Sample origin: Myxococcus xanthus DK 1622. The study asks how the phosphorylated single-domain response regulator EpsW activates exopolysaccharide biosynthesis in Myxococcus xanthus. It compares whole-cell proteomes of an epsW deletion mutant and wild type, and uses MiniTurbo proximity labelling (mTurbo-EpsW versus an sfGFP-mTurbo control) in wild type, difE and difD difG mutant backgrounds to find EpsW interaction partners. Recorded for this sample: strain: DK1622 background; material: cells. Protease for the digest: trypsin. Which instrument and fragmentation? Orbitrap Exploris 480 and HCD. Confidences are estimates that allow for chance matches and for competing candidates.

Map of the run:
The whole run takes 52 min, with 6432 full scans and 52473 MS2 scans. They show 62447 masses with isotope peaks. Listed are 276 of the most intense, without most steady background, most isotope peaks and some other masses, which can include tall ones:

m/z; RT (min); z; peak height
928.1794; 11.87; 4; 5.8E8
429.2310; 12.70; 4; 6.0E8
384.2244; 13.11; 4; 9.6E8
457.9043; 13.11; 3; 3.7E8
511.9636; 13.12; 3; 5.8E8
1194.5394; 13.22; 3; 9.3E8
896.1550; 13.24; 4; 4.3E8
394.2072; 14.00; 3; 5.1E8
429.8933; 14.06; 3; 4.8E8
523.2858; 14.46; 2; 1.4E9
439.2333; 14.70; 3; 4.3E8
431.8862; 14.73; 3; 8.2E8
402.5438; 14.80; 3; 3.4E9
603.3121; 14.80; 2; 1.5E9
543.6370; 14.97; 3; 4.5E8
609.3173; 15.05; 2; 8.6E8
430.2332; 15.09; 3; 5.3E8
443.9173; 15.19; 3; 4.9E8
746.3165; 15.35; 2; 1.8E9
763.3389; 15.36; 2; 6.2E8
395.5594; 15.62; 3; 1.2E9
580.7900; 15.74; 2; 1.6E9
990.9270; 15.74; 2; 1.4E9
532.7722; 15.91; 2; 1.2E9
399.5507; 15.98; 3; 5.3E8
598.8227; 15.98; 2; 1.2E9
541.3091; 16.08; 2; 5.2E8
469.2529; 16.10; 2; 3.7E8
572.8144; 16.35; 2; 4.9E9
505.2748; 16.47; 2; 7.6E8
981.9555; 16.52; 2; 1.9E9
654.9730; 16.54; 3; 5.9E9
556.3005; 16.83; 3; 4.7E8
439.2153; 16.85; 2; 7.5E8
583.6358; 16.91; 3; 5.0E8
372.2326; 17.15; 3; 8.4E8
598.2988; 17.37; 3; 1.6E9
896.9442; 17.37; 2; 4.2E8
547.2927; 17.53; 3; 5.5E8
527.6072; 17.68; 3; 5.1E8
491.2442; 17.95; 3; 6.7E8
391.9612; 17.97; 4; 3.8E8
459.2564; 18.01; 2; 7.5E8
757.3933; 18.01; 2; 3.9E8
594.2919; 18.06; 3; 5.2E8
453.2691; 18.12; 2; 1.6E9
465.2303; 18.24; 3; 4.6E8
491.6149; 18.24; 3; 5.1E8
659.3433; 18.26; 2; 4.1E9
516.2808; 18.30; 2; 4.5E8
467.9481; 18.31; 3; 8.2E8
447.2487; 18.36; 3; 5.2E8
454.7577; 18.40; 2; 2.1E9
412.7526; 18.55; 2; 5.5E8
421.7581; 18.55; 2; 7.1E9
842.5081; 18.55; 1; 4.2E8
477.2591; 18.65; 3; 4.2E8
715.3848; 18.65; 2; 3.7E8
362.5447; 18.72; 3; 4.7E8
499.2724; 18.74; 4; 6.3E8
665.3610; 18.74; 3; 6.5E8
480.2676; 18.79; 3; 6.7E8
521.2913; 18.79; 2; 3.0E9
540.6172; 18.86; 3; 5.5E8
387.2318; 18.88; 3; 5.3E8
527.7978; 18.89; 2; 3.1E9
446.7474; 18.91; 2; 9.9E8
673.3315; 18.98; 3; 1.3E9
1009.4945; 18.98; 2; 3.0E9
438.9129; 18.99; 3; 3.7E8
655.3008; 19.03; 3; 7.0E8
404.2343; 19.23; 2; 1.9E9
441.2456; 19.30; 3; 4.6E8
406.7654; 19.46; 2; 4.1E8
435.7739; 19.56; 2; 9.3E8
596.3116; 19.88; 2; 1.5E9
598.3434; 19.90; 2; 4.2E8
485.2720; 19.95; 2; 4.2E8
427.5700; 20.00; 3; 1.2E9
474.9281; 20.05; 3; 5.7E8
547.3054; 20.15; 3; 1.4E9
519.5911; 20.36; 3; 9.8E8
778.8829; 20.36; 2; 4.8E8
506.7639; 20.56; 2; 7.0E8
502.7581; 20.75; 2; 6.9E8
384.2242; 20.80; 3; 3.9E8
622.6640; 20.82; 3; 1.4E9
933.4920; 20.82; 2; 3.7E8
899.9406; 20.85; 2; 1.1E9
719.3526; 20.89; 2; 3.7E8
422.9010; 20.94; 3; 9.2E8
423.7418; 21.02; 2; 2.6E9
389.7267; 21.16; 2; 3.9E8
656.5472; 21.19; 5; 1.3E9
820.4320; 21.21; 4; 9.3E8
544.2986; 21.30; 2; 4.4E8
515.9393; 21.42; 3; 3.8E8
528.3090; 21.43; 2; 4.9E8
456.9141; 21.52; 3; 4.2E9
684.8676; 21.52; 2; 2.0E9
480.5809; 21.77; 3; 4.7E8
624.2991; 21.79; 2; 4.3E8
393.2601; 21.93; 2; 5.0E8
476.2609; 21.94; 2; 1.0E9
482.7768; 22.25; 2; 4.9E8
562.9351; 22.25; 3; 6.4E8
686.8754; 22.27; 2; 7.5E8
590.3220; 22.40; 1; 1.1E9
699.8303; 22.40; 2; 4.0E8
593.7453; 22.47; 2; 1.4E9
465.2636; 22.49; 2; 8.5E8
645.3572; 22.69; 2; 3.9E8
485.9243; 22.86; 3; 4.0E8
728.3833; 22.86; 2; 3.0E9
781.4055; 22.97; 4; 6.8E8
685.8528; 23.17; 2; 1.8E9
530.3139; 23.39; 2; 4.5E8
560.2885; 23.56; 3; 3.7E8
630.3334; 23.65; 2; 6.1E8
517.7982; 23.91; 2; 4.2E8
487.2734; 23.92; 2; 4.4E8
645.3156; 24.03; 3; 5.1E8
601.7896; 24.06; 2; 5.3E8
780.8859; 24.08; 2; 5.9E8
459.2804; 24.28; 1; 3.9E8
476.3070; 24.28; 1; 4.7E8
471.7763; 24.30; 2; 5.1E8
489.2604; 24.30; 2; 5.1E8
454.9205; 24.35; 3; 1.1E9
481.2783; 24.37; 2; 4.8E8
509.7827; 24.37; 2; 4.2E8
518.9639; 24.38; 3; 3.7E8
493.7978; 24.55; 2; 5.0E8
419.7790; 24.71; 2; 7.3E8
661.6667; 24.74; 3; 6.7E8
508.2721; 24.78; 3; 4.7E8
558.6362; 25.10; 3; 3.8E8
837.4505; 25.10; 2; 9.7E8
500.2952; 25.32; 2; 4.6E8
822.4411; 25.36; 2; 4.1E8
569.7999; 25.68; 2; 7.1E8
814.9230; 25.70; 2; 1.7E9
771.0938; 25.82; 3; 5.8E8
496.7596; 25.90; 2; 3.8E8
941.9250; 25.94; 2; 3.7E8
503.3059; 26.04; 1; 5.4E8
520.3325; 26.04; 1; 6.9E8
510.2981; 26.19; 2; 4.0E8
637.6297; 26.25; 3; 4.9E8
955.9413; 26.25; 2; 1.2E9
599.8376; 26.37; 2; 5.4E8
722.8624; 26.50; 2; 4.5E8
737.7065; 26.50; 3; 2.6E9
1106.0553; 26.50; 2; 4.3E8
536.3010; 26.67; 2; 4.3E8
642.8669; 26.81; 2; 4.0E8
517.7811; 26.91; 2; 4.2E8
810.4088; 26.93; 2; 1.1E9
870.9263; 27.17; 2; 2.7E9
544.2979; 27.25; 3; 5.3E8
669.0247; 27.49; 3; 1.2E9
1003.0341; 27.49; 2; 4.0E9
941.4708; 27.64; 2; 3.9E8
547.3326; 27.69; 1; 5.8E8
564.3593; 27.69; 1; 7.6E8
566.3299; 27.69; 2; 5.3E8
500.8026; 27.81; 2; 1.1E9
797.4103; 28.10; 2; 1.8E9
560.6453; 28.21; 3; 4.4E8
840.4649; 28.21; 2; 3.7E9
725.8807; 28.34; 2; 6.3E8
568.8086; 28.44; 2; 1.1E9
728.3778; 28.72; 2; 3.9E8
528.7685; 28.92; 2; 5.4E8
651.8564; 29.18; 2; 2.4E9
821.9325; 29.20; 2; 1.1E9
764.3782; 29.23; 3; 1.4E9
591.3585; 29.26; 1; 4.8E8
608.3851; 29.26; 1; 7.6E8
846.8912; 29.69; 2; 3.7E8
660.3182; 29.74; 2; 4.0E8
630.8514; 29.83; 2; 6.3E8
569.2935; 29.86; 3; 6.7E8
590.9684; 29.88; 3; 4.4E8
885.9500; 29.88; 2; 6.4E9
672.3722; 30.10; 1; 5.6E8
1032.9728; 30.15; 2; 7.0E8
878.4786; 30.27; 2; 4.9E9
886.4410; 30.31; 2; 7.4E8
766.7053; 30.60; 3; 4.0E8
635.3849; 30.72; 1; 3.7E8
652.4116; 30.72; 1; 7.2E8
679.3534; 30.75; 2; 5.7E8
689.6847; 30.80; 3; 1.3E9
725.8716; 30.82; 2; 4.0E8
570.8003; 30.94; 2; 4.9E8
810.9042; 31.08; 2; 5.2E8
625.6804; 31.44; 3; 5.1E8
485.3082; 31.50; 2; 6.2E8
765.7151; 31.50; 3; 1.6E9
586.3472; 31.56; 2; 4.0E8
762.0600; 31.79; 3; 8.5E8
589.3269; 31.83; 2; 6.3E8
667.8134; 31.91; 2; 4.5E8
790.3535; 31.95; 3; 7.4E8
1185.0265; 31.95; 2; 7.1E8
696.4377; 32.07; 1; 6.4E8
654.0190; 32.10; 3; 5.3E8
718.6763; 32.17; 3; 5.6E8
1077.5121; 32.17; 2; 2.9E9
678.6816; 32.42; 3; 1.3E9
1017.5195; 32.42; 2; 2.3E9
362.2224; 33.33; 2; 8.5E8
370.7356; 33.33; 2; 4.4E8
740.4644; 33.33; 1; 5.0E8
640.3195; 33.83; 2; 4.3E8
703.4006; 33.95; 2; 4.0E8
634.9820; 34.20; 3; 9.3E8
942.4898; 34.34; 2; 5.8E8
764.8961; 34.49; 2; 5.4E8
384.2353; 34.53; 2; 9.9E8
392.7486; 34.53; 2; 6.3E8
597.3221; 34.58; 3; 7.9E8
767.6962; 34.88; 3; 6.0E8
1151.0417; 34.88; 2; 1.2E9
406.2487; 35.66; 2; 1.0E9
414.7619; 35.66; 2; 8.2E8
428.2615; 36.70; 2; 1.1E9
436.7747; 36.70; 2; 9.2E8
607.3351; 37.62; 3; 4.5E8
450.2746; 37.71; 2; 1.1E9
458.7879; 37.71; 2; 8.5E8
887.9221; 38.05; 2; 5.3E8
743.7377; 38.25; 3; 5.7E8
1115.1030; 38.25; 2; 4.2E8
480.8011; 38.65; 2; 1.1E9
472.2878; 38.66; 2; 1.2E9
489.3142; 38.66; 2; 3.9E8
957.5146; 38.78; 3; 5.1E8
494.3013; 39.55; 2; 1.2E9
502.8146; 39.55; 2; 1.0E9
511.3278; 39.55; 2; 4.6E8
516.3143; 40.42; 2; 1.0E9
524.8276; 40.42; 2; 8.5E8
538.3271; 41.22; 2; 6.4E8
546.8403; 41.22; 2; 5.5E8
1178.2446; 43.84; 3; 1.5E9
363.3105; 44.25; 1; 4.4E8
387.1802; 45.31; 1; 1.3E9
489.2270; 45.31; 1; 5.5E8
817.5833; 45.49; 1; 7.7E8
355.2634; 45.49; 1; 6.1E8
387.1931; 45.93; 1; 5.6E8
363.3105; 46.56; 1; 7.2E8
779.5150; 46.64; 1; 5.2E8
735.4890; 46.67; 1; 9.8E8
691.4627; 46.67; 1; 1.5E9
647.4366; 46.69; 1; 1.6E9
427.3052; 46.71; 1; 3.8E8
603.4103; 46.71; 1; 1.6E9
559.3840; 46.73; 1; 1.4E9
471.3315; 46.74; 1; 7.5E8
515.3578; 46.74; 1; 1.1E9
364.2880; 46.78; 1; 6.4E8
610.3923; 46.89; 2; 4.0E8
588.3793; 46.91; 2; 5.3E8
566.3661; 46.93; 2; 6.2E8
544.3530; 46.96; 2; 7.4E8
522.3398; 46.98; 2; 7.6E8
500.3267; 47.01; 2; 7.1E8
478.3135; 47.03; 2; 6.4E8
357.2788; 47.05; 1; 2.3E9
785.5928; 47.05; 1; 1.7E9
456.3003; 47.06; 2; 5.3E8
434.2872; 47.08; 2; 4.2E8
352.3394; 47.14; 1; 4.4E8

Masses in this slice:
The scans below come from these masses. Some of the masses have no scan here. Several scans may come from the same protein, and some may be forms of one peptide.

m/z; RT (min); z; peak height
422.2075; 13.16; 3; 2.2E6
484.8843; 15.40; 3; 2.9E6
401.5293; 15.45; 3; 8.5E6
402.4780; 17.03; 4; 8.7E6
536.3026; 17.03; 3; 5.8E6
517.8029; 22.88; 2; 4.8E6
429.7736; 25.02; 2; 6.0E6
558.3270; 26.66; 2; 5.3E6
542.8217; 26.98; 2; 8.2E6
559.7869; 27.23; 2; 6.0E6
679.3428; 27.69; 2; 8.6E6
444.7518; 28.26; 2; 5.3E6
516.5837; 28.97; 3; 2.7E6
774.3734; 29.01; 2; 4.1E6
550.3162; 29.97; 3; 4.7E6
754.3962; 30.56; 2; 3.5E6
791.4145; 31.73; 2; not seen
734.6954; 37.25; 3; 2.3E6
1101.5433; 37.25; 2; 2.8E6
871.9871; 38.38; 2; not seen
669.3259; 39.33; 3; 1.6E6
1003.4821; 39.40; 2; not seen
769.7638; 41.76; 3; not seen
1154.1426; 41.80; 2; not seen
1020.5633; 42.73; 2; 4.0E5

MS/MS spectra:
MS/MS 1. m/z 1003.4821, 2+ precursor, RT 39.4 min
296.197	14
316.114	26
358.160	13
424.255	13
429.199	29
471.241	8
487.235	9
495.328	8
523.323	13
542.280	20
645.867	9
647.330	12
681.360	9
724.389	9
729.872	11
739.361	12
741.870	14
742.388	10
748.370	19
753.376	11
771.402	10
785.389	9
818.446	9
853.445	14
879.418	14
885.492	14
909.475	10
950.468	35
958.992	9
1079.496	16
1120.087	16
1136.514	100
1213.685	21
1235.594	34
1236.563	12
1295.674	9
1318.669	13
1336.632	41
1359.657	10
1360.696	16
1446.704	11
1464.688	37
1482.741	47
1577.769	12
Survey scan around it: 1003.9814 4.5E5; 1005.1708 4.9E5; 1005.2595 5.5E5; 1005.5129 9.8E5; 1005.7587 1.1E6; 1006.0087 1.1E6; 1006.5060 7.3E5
Matches: {"ADELLQTVGEAMTSAWQR": 0.99}
Assigned peaks: [(316.114, "b_3"), (358.160, "internal DEL"), (429.199, "b_4"), (542.280, "b_5"), (647.330, "y_5"), (748.370, "y_6"), (753.376, "b_7-H2O"), (771.402, "b_7"), (853.445, "b_8-NH3"), (879.418, "y_7"), (909.475, "b_9-H2O"), (950.468, "y_8"), (1079.496, "y_9"), (1136.514, "y_10"), (1235.594, "y_11"), (1336.632, "y_12"), (1359.657, "b_13"), (1446.704, "b_14"), (1464.688, "y_13"), (1577.769, "y_14")]

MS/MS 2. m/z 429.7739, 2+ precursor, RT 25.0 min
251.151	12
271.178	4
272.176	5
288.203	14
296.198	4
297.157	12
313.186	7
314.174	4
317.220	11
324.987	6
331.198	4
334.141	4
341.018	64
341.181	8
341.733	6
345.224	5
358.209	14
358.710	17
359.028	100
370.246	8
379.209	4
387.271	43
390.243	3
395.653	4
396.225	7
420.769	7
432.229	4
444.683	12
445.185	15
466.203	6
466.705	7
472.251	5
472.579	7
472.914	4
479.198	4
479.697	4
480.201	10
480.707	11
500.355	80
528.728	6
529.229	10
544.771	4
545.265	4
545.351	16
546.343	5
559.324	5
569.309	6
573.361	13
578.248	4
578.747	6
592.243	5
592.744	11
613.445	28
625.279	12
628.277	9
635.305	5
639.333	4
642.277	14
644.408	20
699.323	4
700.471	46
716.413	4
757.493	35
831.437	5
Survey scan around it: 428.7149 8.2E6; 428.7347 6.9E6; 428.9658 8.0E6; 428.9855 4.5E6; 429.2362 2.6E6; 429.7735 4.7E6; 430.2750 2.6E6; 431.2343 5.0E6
Matches: {"TGSLLVLR": 0.99}
Assigned peaks: [(271.178, "y_2-NH3"), (288.203, "y_2"), (341.181, "b_4-H2O"), (341.733, "y_6-H2O 2+"), (370.246, "y_3-NH3"), (387.271, "y_3"), (420.769, "prec-H2O 2+"), (500.355, "y_4"), (613.445, "y_5"), (700.471, "y_6"), (757.493, "y_7")]

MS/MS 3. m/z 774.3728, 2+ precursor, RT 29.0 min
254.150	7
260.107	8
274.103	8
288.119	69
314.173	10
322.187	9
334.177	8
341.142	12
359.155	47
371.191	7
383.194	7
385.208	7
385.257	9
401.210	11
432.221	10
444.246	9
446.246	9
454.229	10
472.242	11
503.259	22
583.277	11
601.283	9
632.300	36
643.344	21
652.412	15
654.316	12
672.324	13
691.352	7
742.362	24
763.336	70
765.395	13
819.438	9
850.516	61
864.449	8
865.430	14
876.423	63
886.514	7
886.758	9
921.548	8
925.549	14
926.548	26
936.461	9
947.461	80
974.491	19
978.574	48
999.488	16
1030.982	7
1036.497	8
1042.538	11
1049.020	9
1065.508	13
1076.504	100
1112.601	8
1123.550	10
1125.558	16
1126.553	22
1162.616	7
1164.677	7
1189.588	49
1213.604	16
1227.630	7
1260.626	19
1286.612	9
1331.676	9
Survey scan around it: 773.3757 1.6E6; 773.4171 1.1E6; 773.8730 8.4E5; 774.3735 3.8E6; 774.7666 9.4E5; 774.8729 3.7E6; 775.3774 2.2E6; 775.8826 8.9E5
Matches: {"SEAALEALMEAQER": 0.99}
Assigned peaks: [(288.119, "b_3"), (314.173, "internal ALE"), (341.142, "b_4-H2O"), (359.155, "b_4"), (385.208, "internal EAAL"), (432.221, "y_3"), (444.246, "a_5"), (454.229, "b_5-H2O"), (472.242, "b_5"), (503.259, "y_4"), (583.277, "b_6-H2O"), (601.283, "b_6"), (632.300, "y_5"), (654.316, "b_7-H2O"), (672.324, "b_7"), (763.336, "y_6"), (876.423, "y_7"), (947.461, "y_8"), (1076.504, "y_9"), (1189.588, "y_10"), (1260.626, "y_11"), (1331.676, "y_12")]

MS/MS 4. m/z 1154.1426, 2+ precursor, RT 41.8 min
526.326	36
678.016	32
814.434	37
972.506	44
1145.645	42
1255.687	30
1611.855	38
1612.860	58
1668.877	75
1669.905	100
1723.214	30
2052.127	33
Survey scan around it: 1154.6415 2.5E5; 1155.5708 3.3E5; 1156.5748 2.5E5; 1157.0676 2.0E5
Matches: {"LIGELLGPGAMLAVSAPLDTVNR": 0.90}
Assigned peaks: [(526.326, "b_5"), (814.434, "y_7"), (972.506, "y_9"), (1145.645, "prec-NH3 2+"), (1255.687, "y_12"), (1611.855, "y_16"), (1612.860, "y_16 13C"), (1668.877, "y_17")]

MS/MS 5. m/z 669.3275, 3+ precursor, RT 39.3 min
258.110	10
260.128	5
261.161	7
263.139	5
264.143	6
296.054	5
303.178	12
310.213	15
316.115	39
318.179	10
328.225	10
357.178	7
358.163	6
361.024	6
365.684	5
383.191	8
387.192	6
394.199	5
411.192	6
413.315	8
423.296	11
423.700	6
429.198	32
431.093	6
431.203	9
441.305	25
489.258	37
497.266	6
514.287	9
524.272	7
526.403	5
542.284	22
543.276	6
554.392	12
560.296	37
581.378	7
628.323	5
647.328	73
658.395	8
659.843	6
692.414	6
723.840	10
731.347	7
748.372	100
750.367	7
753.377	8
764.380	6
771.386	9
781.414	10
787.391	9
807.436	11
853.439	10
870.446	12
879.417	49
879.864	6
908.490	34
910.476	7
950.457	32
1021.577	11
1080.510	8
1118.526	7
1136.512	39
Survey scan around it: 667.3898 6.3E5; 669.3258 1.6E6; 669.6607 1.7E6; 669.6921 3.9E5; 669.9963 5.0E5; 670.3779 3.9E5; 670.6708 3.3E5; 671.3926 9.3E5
The same neutral mass as scan 1, in a different charge state and at about the same time. The peaks in common include that scan's b_4, b_5, b_7, y_5, y_6, y_7, y_8 and y_10.
Matches: {"ADELLQTVGEAMTSAWQR": 0.99}
Assigned peaks: [(258.110, "internal GEA"), (303.178, "y_2"), (316.115, "b_3"), (357.178, "internal VGEA"), (358.163, "internal DEL"), (365.684, "y_6-H2O 2+"), (411.192, "b_4-H2O"), (429.198, "b_4"), (431.203, "y_7-H2O 2+"), (489.258, "y_3"), (514.287, "a_5"), (524.272, "b_5-H2O"), (542.284, "b_5"), (560.296, "y_4"), (647.328, "y_5"), (723.840, "y_13-H2O 2+"), (731.347, "y_6-NH3"), (748.372, "y_6"), (753.377, "b_7-H2O"), (771.386, "b_7"), (853.439, "b_8-NH3"), (879.417, "y_7"), (950.457, "y_8"), (1136.512, "y_10")]

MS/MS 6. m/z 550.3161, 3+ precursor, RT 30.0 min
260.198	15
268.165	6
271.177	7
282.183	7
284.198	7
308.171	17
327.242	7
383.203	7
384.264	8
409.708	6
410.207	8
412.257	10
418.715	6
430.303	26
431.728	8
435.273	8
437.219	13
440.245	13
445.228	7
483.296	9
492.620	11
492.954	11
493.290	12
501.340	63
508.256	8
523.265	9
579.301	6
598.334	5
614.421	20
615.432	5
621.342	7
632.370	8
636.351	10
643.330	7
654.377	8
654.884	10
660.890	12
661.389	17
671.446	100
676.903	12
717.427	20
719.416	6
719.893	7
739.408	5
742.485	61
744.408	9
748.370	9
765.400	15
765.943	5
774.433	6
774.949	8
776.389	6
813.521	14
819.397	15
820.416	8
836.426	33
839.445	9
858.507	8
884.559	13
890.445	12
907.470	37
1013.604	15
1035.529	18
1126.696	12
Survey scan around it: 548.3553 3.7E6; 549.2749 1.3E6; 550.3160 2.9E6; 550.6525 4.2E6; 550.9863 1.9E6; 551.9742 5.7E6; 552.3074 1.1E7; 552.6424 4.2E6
Matches: {"TNIGHLEAAAGIAGLIK": 0.99}
Assigned peaks: [(260.198, "y_2"), (284.198, "internal GLI"), (308.171, "internal IGH"), (383.203, "b_7 2+"), (409.708, "b_8-H2O 2+"), (410.207, "b_8-NH3 2+"), (418.715, "b_8 2+"), (430.303, "y_4"), (437.219, "internal GHLE"), (445.228, "b_9-H2O 2+"), (501.340, "y_5"), (523.265, "b_5"), (614.421, "y_6"), (632.370, "y_13 2+"), (636.351, "b_6"), (660.890, "y_14 2+"), (661.389, "y_14 2+ 13C"), (671.446, "y_7"), (717.427, "y_15 2+"), (742.485, "y_8"), (748.370, "b_7-NH3"), (765.400, "b_7"), (765.943, "y_16-NH3 2+"), (813.521, "y_9"), (819.397, "b_8-NH3"), (836.426, "b_8"), (884.559, "y_10"), (890.445, "b_9-NH3"), (907.470, "b_9"), (1013.604, "y_11"), (1035.529, "b_11"), (1126.696, "y_12")]

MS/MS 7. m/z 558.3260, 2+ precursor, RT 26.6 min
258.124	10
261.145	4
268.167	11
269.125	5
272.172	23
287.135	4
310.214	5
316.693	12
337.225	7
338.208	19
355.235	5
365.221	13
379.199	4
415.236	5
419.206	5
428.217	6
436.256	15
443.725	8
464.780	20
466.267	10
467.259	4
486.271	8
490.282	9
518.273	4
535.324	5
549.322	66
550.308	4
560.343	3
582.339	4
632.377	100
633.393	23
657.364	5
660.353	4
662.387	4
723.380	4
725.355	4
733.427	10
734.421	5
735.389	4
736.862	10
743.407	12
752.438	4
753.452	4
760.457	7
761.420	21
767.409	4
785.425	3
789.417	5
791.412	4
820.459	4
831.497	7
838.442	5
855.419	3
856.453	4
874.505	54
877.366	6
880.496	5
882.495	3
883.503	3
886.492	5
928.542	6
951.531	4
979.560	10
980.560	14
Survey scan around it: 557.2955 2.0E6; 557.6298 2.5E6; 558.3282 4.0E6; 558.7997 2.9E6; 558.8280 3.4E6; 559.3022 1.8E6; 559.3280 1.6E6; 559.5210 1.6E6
Matches: {"QILEPVAFAK": 0.99}
Assigned peaks: [(268.167, "y_5 2+"), (316.693, "y_6 2+"), (337.225, "b_3-H2O"), (338.208, "b_3-NH3"), (355.235, "b_3"), (365.221, "y_3"), (415.236, "internal PVAF"), (436.256, "y_4"), (466.267, "b_4-H2O"), (486.271, "internal PVAFA"), (535.324, "y_5"), (549.322, "prec-H2O 2+"), (632.377, "y_6"), (662.387, "b_6-H2O"), (733.427, "b_7-H2O"), (743.407, "y_7-H2O"), (761.420, "y_7"), (874.505, "y_8"), (880.496, "b_8-H2O"), (951.531, "b_9-H2O")]
Probably co-isolated: RDFVDEDPGMEALAVHINAK, charge 4, m/z 557.53; its peaks: b_3 419.206, b_4 518.273, y_5 582.339, y_7 752.438, b_7 877.366

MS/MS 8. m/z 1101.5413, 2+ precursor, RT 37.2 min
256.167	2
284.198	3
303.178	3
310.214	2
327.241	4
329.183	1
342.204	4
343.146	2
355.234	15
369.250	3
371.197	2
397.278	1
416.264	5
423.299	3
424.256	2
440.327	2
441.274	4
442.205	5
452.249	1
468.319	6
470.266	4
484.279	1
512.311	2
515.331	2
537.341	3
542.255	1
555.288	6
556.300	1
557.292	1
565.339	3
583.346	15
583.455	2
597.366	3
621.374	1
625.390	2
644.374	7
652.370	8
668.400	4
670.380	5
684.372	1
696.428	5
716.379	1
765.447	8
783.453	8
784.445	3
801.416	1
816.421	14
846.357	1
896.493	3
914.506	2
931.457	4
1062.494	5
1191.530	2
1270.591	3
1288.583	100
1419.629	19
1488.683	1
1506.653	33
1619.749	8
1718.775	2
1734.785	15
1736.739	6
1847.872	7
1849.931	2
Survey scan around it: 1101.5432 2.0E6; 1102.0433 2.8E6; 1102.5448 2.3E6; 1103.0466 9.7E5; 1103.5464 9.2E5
Matches: {"AAVLLDLSMPEMDGDEVLQR": 0.99}
Assigned peaks: [(284.198, "internal AVL"), (303.178, "y_2"), (327.241, "a_4"), (342.204, "internal LLD"), (355.234, "b_4"), (416.264, "y_3"), (440.327, "a_5"), (441.274, "internal VLLD"), (468.319, "b_5"), (470.266, "internal EVLQ"), (515.331, "y_4"), (565.339, "b_6-H2O"), (583.346, "b_6"), (644.374, "y_5"), (696.428, "b_7"), (765.447, "b_8-H2O"), (783.453, "b_8"), (816.421, "y_7"), (896.493, "b_9-H2O"), (914.506, "b_9"), (931.457, "y_8"), (1062.494, "y_9"), (1191.530, "y_10"), (1270.591, "y_11-H2O"), (1288.583, "y_11"), (1419.629, "y_12"), (1506.653, "y_13"), (1619.749, "y_14"), (1734.785, "y_15"), (1847.872, "y_16")]

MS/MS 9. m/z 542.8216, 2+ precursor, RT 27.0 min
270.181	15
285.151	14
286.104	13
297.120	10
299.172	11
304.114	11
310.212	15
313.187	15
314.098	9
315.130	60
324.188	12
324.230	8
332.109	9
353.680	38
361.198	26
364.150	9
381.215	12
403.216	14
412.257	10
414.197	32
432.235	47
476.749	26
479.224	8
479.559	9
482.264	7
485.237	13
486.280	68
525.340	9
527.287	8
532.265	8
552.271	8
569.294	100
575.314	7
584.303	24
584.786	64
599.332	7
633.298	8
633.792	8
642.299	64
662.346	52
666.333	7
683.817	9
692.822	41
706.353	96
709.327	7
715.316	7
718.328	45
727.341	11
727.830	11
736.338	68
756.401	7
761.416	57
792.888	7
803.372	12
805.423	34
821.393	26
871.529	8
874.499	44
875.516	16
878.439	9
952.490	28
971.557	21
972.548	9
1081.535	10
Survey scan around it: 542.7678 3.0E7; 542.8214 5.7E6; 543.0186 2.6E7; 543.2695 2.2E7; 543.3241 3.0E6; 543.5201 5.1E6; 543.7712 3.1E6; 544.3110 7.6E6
Matches: {"IPLVSTLEGR": 0.99}
Assigned peaks: [(324.230, "b_3"), (381.215, "y_7 2+"), (486.280, "y_9 2+"), (575.314, "y_5"), (662.346, "y_6"), (761.416, "y_7"), (874.499, "y_8"), (971.557, "y_9")]
Probably co-isolated: DAQVLGLSTDSEFVHHAWR, charge 4, m/z 542.77; its peaks: b_3 315.130, y_2 361.198, b_4 414.197, y_3 432.235, y_4 569.294, b_6 584.303, y_5 706.353, y_6 805.423, y_7 952.490, y_8 1081.535

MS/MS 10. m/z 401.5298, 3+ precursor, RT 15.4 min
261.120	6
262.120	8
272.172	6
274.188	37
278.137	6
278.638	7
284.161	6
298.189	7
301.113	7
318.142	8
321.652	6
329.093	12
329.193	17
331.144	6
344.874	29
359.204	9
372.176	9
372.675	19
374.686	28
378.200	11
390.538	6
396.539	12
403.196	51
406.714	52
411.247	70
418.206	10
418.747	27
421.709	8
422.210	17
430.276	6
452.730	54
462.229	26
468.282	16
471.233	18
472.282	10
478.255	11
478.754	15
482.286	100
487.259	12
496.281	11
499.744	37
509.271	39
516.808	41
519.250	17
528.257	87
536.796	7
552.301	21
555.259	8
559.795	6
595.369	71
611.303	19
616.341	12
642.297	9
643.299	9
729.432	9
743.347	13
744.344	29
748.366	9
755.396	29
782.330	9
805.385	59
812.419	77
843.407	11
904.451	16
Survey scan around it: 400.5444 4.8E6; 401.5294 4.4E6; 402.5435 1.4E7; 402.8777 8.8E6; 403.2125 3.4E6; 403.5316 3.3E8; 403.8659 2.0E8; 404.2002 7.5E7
Matches: {"FGGEGC(+57.02)LAHVR": 0.99}
Assigned peaks: [(262.120, "b_3"), (274.188, "y_2"), (298.189, "y_5 2+"), (301.113, "internal GGEG"), (331.144, "internal GC(+57.02)L"), (378.200, "y_6 2+"), (406.714, "y_7 2+"), (411.247, "y_3"), (462.229, "y_8-H2O 2+"), (471.233, "y_8 2+"), (482.286, "y_4"), (499.744, "y_9 2+"), (519.250, "y_10-H2O 2+"), (528.257, "y_10 2+"), (595.369, "y_5"), (755.396, "y_6"), (812.419, "y_7")]

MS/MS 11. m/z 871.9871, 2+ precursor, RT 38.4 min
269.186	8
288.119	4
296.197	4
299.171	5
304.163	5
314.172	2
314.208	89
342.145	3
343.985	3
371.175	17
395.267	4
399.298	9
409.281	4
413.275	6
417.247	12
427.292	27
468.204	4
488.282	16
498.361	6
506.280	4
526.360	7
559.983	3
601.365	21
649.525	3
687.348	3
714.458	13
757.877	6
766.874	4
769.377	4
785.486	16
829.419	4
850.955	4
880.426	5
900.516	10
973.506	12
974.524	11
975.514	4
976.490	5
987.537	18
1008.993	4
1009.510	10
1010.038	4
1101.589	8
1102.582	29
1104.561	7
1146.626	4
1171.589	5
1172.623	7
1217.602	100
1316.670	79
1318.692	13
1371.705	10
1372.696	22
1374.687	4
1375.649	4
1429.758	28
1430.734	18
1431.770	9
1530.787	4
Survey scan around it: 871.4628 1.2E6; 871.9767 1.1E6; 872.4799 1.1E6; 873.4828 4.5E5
Matches: {"SLLLVDDSDAILALER": 0.90}
Assigned peaks: [(296.197, "b_3-H2O"), (304.163, "y_2"), (314.172, "internal ALE"), (314.208, "b_3"), (399.298, "a_4"), (409.281, "b_4-H2O"), (417.247, "y_3"), (427.292, "b_4"), (488.282, "y_4"), (526.360, "b_5"), (601.365, "y_5"), (714.458, "y_6"), (785.486, "y_7"), (900.516, "y_8"), (987.537, "y_9"), (1102.582, "y_10"), (1217.602, "y_11"), (1316.670, "y_12"), (1429.758, "y_13")]

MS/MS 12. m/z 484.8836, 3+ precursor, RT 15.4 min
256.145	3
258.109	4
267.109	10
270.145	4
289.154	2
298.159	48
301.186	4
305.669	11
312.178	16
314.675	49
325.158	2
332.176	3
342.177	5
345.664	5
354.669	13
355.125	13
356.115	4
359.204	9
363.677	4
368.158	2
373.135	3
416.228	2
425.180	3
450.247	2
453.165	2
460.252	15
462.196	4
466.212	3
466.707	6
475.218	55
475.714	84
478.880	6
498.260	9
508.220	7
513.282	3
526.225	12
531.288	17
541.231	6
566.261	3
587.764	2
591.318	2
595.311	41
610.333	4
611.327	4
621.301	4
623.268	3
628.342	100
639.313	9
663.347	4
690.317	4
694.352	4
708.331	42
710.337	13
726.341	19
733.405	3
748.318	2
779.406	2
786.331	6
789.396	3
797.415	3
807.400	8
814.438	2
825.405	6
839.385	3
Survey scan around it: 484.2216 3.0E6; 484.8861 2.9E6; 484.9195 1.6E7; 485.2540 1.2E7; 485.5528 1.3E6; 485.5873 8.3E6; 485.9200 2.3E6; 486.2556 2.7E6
Matches: {"QGSVSAHYDMMAR": 0.90}
Assigned peaks: [(325.158, "b_7-H2O 2+"), (462.196, "y_7 2+"), (478.880, "prec-H2O 3+"), (541.231, "y_9 2+"), (623.268, "y_5"), (786.331, "y_6")]
Probably co-isolated: HETGTLSVPATPSR, charge 3, m/z 484.92; its peaks: b_2 267.109, y_3 359.204, b_3 368.158, b_4 425.180, y_4 460.252, b_5 526.225, y_5 531.288, y_6 628.342, b_6 639.313, b_7 726.341, y_8 814.438, b_8 825.405

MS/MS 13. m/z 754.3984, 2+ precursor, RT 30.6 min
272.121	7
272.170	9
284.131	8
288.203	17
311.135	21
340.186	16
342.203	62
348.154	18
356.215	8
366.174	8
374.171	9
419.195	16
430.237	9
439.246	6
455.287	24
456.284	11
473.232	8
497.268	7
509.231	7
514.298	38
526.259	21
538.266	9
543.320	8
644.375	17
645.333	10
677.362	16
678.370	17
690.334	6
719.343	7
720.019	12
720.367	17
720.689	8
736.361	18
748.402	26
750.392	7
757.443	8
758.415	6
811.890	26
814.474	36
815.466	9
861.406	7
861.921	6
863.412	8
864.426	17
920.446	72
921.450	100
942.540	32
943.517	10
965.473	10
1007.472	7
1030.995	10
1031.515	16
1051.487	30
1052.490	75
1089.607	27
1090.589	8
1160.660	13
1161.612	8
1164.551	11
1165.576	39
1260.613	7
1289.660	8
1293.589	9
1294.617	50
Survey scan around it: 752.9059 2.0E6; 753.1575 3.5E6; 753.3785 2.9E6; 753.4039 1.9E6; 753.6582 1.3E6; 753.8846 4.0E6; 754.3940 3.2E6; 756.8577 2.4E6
Matches: {"FAEAFQGLTLSAPR": 0.99}
Assigned peaks: [(272.121, "internal AEA"), (272.170, "y_2"), (348.154, "b_3"), (419.195, "b_4"), (430.237, "y_4"), (543.320, "y_5"), (644.375, "y_6"), (757.443, "y_7"), (814.474, "y_8"), (864.426, "b_8"), (942.540, "y_9"), (965.473, "b_9"), (1089.607, "y_10"), (1160.660, "y_11"), (1165.576, "b_11"), (1289.660, "y_12")]

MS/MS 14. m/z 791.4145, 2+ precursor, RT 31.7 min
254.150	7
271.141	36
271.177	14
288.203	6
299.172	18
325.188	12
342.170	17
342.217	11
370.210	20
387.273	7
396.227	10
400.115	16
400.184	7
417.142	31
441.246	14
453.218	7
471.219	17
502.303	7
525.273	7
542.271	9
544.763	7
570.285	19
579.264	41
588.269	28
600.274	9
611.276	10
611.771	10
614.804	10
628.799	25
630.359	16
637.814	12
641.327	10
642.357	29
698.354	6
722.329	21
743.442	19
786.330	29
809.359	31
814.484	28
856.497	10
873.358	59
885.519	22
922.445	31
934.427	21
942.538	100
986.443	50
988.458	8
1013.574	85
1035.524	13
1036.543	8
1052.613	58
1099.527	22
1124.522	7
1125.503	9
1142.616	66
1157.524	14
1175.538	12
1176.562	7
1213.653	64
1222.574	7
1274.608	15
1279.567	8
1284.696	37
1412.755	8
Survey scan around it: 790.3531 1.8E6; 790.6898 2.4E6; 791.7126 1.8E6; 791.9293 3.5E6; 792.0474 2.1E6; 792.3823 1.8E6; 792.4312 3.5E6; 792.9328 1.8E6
Matches: {"WDDLPVTIPTATRP": 0.65}
Assigned peaks: [(417.142, "b_3"), (642.357, "y_6"), (856.497, "y_8"), (1052.613, "y_10")]

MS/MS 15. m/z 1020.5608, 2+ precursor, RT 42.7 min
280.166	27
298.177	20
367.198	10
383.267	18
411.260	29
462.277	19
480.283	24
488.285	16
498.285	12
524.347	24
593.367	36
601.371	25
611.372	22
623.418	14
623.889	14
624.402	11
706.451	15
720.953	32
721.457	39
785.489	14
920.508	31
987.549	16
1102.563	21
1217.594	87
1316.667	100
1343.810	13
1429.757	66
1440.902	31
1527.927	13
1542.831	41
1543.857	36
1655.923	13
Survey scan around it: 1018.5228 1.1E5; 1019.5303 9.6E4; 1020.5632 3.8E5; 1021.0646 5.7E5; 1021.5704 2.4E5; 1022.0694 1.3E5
Relative to scan 11, the neutral mass is about 297.15 Da heavier. Shared peaks include that scan's y_4, y_5, y_7, y_9, y_10, y_11, y_12 and y_13.
Matches: {"SLPSLLLVDDSDAILALER": 0.99}
Assigned peaks: [(280.166, "b_3-H2O"), (298.177, "b_3"), (367.198, "b_4-H2O"), (411.260, "internal LPSL"), (480.283, "b_5-H2O"), (488.285, "y_4"), (498.285, "b_5"), (524.347, "internal PSLLL"), (593.367, "b_6-H2O"), (601.371, "y_5"), (611.372, "b_6"), (623.418, "internal PSLLLV"), (706.451, "b_7-H2O"), (785.489, "y_7"), (920.508, "y_17 2+"), (987.549, "y_9"), (1102.563, "y_10"), (1217.594, "y_11"), (1316.667, "y_12"), (1429.757, "y_13"), (1542.831, "y_14"), (1655.923, "y_15")]

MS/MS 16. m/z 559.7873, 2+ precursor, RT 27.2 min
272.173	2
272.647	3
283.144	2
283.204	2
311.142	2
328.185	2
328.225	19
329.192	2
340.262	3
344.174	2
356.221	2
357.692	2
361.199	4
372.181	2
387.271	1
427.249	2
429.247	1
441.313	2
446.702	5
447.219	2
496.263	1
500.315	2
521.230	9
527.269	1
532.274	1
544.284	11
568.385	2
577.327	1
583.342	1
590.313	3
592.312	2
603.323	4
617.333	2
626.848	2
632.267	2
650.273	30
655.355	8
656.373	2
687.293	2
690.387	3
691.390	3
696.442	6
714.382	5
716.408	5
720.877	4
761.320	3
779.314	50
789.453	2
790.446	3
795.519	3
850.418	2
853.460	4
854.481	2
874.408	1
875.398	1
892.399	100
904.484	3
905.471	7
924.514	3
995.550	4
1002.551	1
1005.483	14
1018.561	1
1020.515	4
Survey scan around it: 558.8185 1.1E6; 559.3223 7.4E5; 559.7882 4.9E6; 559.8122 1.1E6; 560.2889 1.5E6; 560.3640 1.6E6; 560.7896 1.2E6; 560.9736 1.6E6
Matches: {"LLLEEC(+57.02)WR": 0.99}
Assigned peaks: [(340.262, "b_3"), (344.174, "y_2-NH3"), (356.221, "internal LLE"), (361.199, "y_2"), (446.702, "y_6 2+"), (521.230, "y_3"), (632.267, "y_4-H2O"), (650.273, "y_4"), (779.314, "y_5"), (892.399, "y_6"), (1005.483, "y_7")]
Probably co-isolated: KVAVLGAGVMGSGIAAHLANSGVR, charge 4, m/z 559.56; its peaks: b_6 568.385, y_6 603.323, b_8 696.442, y_7 716.408, y_8 853.460

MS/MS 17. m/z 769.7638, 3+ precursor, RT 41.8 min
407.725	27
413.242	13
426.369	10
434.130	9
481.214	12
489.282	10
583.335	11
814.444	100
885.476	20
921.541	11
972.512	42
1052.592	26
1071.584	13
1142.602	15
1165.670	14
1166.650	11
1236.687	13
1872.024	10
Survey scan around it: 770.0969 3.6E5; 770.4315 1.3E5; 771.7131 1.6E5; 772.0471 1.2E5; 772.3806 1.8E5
Matches: {"LIGELLGPGAMLAVSAPLDTVNR": 0.90}
Assigned peaks: [(407.725, "y_7 2+"), (413.242, "b_4"), (489.282, "y_4"), (814.444, "y_7"), (885.476, "y_8"), (921.541, "b_10"), (972.512, "y_9"), (1052.592, "b_11"), (1071.584, "y_10"), (1142.602, "y_11"), (1165.670, "b_12"), (1236.687, "b_13")]

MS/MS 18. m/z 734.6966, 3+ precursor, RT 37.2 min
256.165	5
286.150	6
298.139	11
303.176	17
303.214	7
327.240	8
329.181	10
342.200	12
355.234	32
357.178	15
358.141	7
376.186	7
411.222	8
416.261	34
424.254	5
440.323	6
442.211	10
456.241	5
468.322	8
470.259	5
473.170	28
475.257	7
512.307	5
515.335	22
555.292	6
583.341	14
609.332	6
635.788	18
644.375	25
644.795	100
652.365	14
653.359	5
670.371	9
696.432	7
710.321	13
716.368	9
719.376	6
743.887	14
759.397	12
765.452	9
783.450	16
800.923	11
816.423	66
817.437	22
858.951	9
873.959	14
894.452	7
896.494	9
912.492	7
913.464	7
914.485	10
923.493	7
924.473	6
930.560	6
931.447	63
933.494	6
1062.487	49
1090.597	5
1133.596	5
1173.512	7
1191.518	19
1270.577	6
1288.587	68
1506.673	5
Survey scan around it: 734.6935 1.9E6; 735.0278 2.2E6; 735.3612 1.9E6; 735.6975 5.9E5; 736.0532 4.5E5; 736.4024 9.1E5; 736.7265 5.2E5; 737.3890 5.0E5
The same neutral mass as scan 8, in a different charge state and at about the same time. Shared peaks include that scan's y_4, y_5, y_7, y_8, y_9, y_10, y_11 and y_13.
Matches: {"AAVLLDLSMPEMDGDEVLQR": 0.99}
Assigned peaks: [(286.150, "y_2-NH3"), (303.176, "y_2"), (327.240, "a_4"), (342.200, "internal LLD"), (355.234, "b_4"), (358.141, "internal MPE"), (416.261, "y_3"), (440.323, "a_5"), (468.322, "b_5"), (470.259, "internal EVLQ"), (473.170, "internal PEMD"), (515.335, "y_4"), (583.341, "b_6"), (635.788, "y_11-H2O 2+"), (644.375, "y_5"), (644.795, "y_11 2+"), (696.432, "b_7"), (710.321, "y_12 2+"), (759.397, "y_6"), (765.452, "b_8-H2O"), (783.450, "b_8"), (816.423, "y_7"), (896.494, "b_9-H2O"), (914.485, "b_9"), (931.447, "y_8"), (1062.487, "y_9"), (1173.512, "y_10-H2O"), (1191.518, "y_10"), (1270.577, "y_11-H2O"), (1288.587, "y_11"), (1506.673, "y_13")]

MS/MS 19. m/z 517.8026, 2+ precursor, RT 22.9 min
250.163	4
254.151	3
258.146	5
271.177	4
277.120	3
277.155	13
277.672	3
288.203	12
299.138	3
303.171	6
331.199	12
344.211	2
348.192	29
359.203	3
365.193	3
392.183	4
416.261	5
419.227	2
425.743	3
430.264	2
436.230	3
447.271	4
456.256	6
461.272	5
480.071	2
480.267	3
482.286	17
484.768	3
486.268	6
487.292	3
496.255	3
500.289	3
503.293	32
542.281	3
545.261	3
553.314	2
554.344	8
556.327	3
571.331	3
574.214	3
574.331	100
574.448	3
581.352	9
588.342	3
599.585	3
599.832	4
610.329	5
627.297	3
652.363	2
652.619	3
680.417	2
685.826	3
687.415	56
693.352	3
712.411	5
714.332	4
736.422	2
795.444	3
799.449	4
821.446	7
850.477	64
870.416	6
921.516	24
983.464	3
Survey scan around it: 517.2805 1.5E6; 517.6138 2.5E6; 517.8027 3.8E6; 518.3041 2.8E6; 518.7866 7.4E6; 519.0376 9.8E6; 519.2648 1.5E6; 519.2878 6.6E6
Matches: {"LAYLASQLR": 0.99}
Assigned peaks: [(271.177, "y_2-NH3"), (277.155, "internal YL"), (288.203, "y_2"), (344.211, "y_6 2+"), (348.192, "b_3"), (416.261, "y_3"), (419.227, "internal AYLA"), (425.743, "y_7 2+"), (461.272, "b_4"), (486.268, "y_4-NH3"), (503.293, "y_4"), (574.331, "y_5"), (687.415, "y_6"), (850.477, "y_7"), (921.516, "y_8")]

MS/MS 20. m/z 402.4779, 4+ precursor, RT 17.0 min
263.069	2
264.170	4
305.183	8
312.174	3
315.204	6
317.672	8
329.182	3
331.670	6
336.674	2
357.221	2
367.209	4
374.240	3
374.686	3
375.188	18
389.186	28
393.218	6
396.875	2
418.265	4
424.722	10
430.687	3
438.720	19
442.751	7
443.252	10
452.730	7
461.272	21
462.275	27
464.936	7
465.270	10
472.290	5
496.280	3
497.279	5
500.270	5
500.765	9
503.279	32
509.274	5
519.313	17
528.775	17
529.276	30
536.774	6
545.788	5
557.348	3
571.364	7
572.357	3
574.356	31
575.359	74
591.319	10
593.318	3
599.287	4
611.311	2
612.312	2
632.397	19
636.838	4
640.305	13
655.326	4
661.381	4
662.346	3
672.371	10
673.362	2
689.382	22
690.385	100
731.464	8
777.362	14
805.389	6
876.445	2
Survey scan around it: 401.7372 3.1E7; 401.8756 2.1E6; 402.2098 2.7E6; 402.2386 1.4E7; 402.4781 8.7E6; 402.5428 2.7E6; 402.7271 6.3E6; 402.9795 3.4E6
Matches: {"VDAERPAHVLTLSAK": 0.99}
Assigned peaks: [(305.183, "y_3"), (418.265, "y_4"), (438.720, "b_8 2+"), (464.936, "y_13 3+"), (465.270, "y_13 3+ 13C"), (503.279, "y_14 3+"), (519.313, "y_5"), (632.397, "y_6"), (661.381, "y_12 2+"), (731.464, "y_7")]

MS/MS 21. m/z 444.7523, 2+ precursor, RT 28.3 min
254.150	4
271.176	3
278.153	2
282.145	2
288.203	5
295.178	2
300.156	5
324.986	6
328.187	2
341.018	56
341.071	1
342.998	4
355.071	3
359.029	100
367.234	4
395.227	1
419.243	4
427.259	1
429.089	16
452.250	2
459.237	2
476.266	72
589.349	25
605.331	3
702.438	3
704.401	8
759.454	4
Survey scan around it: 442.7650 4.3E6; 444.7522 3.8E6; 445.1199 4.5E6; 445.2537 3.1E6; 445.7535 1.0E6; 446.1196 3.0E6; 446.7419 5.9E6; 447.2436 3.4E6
Matches: {"EGLIGMLR": 0.99}
Assigned peaks: [(271.176, "y_2-NH3"), (282.145, "b_3-H2O"), (288.203, "y_2"), (295.178, "y_5 2+"), (300.156, "b_3"), (395.227, "b_4-H2O"), (419.243, "y_3"), (452.250, "b_5-H2O"), (459.237, "y_4-NH3"), (476.266, "y_4"), (589.349, "y_5"), (702.438, "y_6"), (759.454, "y_7")]

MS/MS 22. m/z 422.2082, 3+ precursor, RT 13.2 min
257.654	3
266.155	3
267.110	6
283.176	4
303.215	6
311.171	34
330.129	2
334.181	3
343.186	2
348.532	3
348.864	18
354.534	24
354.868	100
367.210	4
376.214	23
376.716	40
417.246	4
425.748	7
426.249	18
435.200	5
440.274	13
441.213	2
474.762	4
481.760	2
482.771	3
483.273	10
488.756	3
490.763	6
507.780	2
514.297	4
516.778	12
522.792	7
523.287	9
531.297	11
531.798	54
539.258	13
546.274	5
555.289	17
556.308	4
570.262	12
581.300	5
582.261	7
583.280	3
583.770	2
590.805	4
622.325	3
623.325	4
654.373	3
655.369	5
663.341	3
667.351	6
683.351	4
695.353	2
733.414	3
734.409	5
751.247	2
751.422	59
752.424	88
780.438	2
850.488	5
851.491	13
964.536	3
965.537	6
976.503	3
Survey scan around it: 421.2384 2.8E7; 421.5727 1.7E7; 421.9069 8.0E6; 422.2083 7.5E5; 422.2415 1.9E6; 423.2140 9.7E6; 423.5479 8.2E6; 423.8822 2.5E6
Matches: {"HEPAFIEEHR": 0.90}
Assigned peaks: [(267.110, "b_2"), (435.200, "b_4"), (441.213, "y_3"), (570.262, "y_4"), (582.261, "b_5"), (683.351, "y_5"), (695.353, "b_6")]

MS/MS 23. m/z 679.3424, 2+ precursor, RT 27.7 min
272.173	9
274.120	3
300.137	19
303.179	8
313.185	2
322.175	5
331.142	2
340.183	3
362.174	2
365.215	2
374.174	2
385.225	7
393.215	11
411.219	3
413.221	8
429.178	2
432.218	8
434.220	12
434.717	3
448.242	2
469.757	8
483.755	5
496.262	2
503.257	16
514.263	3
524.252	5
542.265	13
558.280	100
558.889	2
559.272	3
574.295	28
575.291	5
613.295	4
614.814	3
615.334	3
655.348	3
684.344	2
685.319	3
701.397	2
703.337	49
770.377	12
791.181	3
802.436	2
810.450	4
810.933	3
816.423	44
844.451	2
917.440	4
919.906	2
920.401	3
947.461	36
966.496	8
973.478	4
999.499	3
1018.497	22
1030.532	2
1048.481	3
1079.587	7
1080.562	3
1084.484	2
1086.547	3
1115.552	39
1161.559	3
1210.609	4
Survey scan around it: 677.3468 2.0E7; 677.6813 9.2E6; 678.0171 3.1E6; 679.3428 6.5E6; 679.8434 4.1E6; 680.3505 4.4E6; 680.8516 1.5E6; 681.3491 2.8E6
Matches: {"ELPAMLEAAEAGR": 0.99}
Assigned peaks: [(300.137, "internal PAM"), (303.179, "y_3"), (322.175, "b_3-H2O"), (340.183, "b_3"), (374.174, "internal MLE"), (393.215, "b_4-H2O"), (413.221, "internal LPAM"), (432.218, "y_4"), (503.257, "y_5"), (524.252, "b_5-H2O"), (542.265, "b_5"), (558.280, "y_11 2+"), (574.295, "y_6"), (655.348, "b_6"), (685.319, "y_7-H2O"), (703.337, "y_7"), (816.423, "y_8"), (947.461, "y_9"), (1018.497, "y_10"), (1115.552, "y_11")]

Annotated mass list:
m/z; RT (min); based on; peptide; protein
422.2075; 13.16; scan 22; HEPAFIEEHR; Polyketide synthase (Q1D4F1)
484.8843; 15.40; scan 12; QGSVSAHYDMMAR; Polyketide synthase (Q1D4F1)
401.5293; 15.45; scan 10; FGGEGC(+57.02)LAHVR; Polyketide synthase (Q1D4F1)
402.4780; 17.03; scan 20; VDAERPAHVLTLSAK; Polyketide synthase (Q1D4F1)
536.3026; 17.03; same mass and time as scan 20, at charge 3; VDAERPAHVLTLSAK; Polyketide synthase (Q1D4F1)
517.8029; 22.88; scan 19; LAYLASQLR; Polyketide synthase (Q1D4F1)
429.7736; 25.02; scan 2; TGSLLVLR; Response regulator/chemotaxis protein CheW (Q1CZK6)
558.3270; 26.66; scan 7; QILEPVAFAK; Polyketide synthase (Q1D4F1)
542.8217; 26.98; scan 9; IPLVSTLEGR; Polyketide synthase (Q1D4F1)
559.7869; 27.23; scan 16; LLLEEC(+57.02)WR; Polyketide synthase (Q1D4F1)
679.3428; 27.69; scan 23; ELPAMLEAAEAGR; Response regulator/chemotaxis protein CheW (Q1CZK6)
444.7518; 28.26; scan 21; EGLIGMLR; Response regulator/chemotaxis protein CheW (Q1CZK6)
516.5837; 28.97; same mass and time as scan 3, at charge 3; SEAALEALMEAQER; Polyketide synthase (Q1D4F1)
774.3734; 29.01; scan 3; SEAALEALMEAQER; Polyketide synthase (Q1D4F1)
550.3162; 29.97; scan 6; TNIGHLEAAAGIAGLIK; Polyketide synthase (Q1D4F1)
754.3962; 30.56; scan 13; FAEAFQGLTLSAPR; Polyketide synthase (Q1D4F1)
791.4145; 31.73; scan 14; WDDLPVTIPTATRP (uncertain); Polyketide synthase (Q1D4F1), if the peptide is right
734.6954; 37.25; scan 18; AAVLLDLSMPEMDGDEVLQR; Response regulator/chemotaxis protein CheW (Q1CZK6)
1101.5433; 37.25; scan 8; AAVLLDLSMPEMDGDEVLQR; Response regulator/chemotaxis protein CheW (Q1CZK6)
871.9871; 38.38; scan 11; SLLLVDDSDAILALER; Response regulator/chemotaxis protein CheW (Q1CZK6)
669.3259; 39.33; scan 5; ADELLQTVGEAMTSAWQR; Response regulator/chemotaxis protein CheW (Q1CZK6)
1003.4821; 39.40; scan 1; ADELLQTVGEAMTSAWQR; Response regulator/chemotaxis protein CheW (Q1CZK6)
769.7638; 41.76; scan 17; LIGELLGPGAMLAVSAPLDTVNR; Polyketide synthase (Q1D4F1)
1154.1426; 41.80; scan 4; LIGELLGPGAMLAVSAPLDTVNR; Polyketide synthase (Q1D4F1)
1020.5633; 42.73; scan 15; SLPSLLLVDDSDAILALER; Response regulator/chemotaxis protein CheW (Q1CZK6)

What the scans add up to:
- Scans 1, 2, 5, 8, 11, 15, 18, 21 and 23: 7 peptides of Response regulator/chemotaxis protein CheW (MXAN_6032, Q1CZK6). These scans cover residues 2-20, 48-67, 107-124, 127-134, 245-252 and 274-286 of its 288 residues.
- Scans 3, 4, 6, 7, 9, 10, 12, 13, 16, 17, 19, 20 and 22: 12 peptides of Polyketide synthase (MXAN_4297, Q1D4F1). These scans cover residues 16-24, 124-131, 373-389, 464-492, 676-698, 762-785, 800-809, 949-958, 1067-1079 and 1096-1106 of its 1829 residues. Scan 14 may belong here too.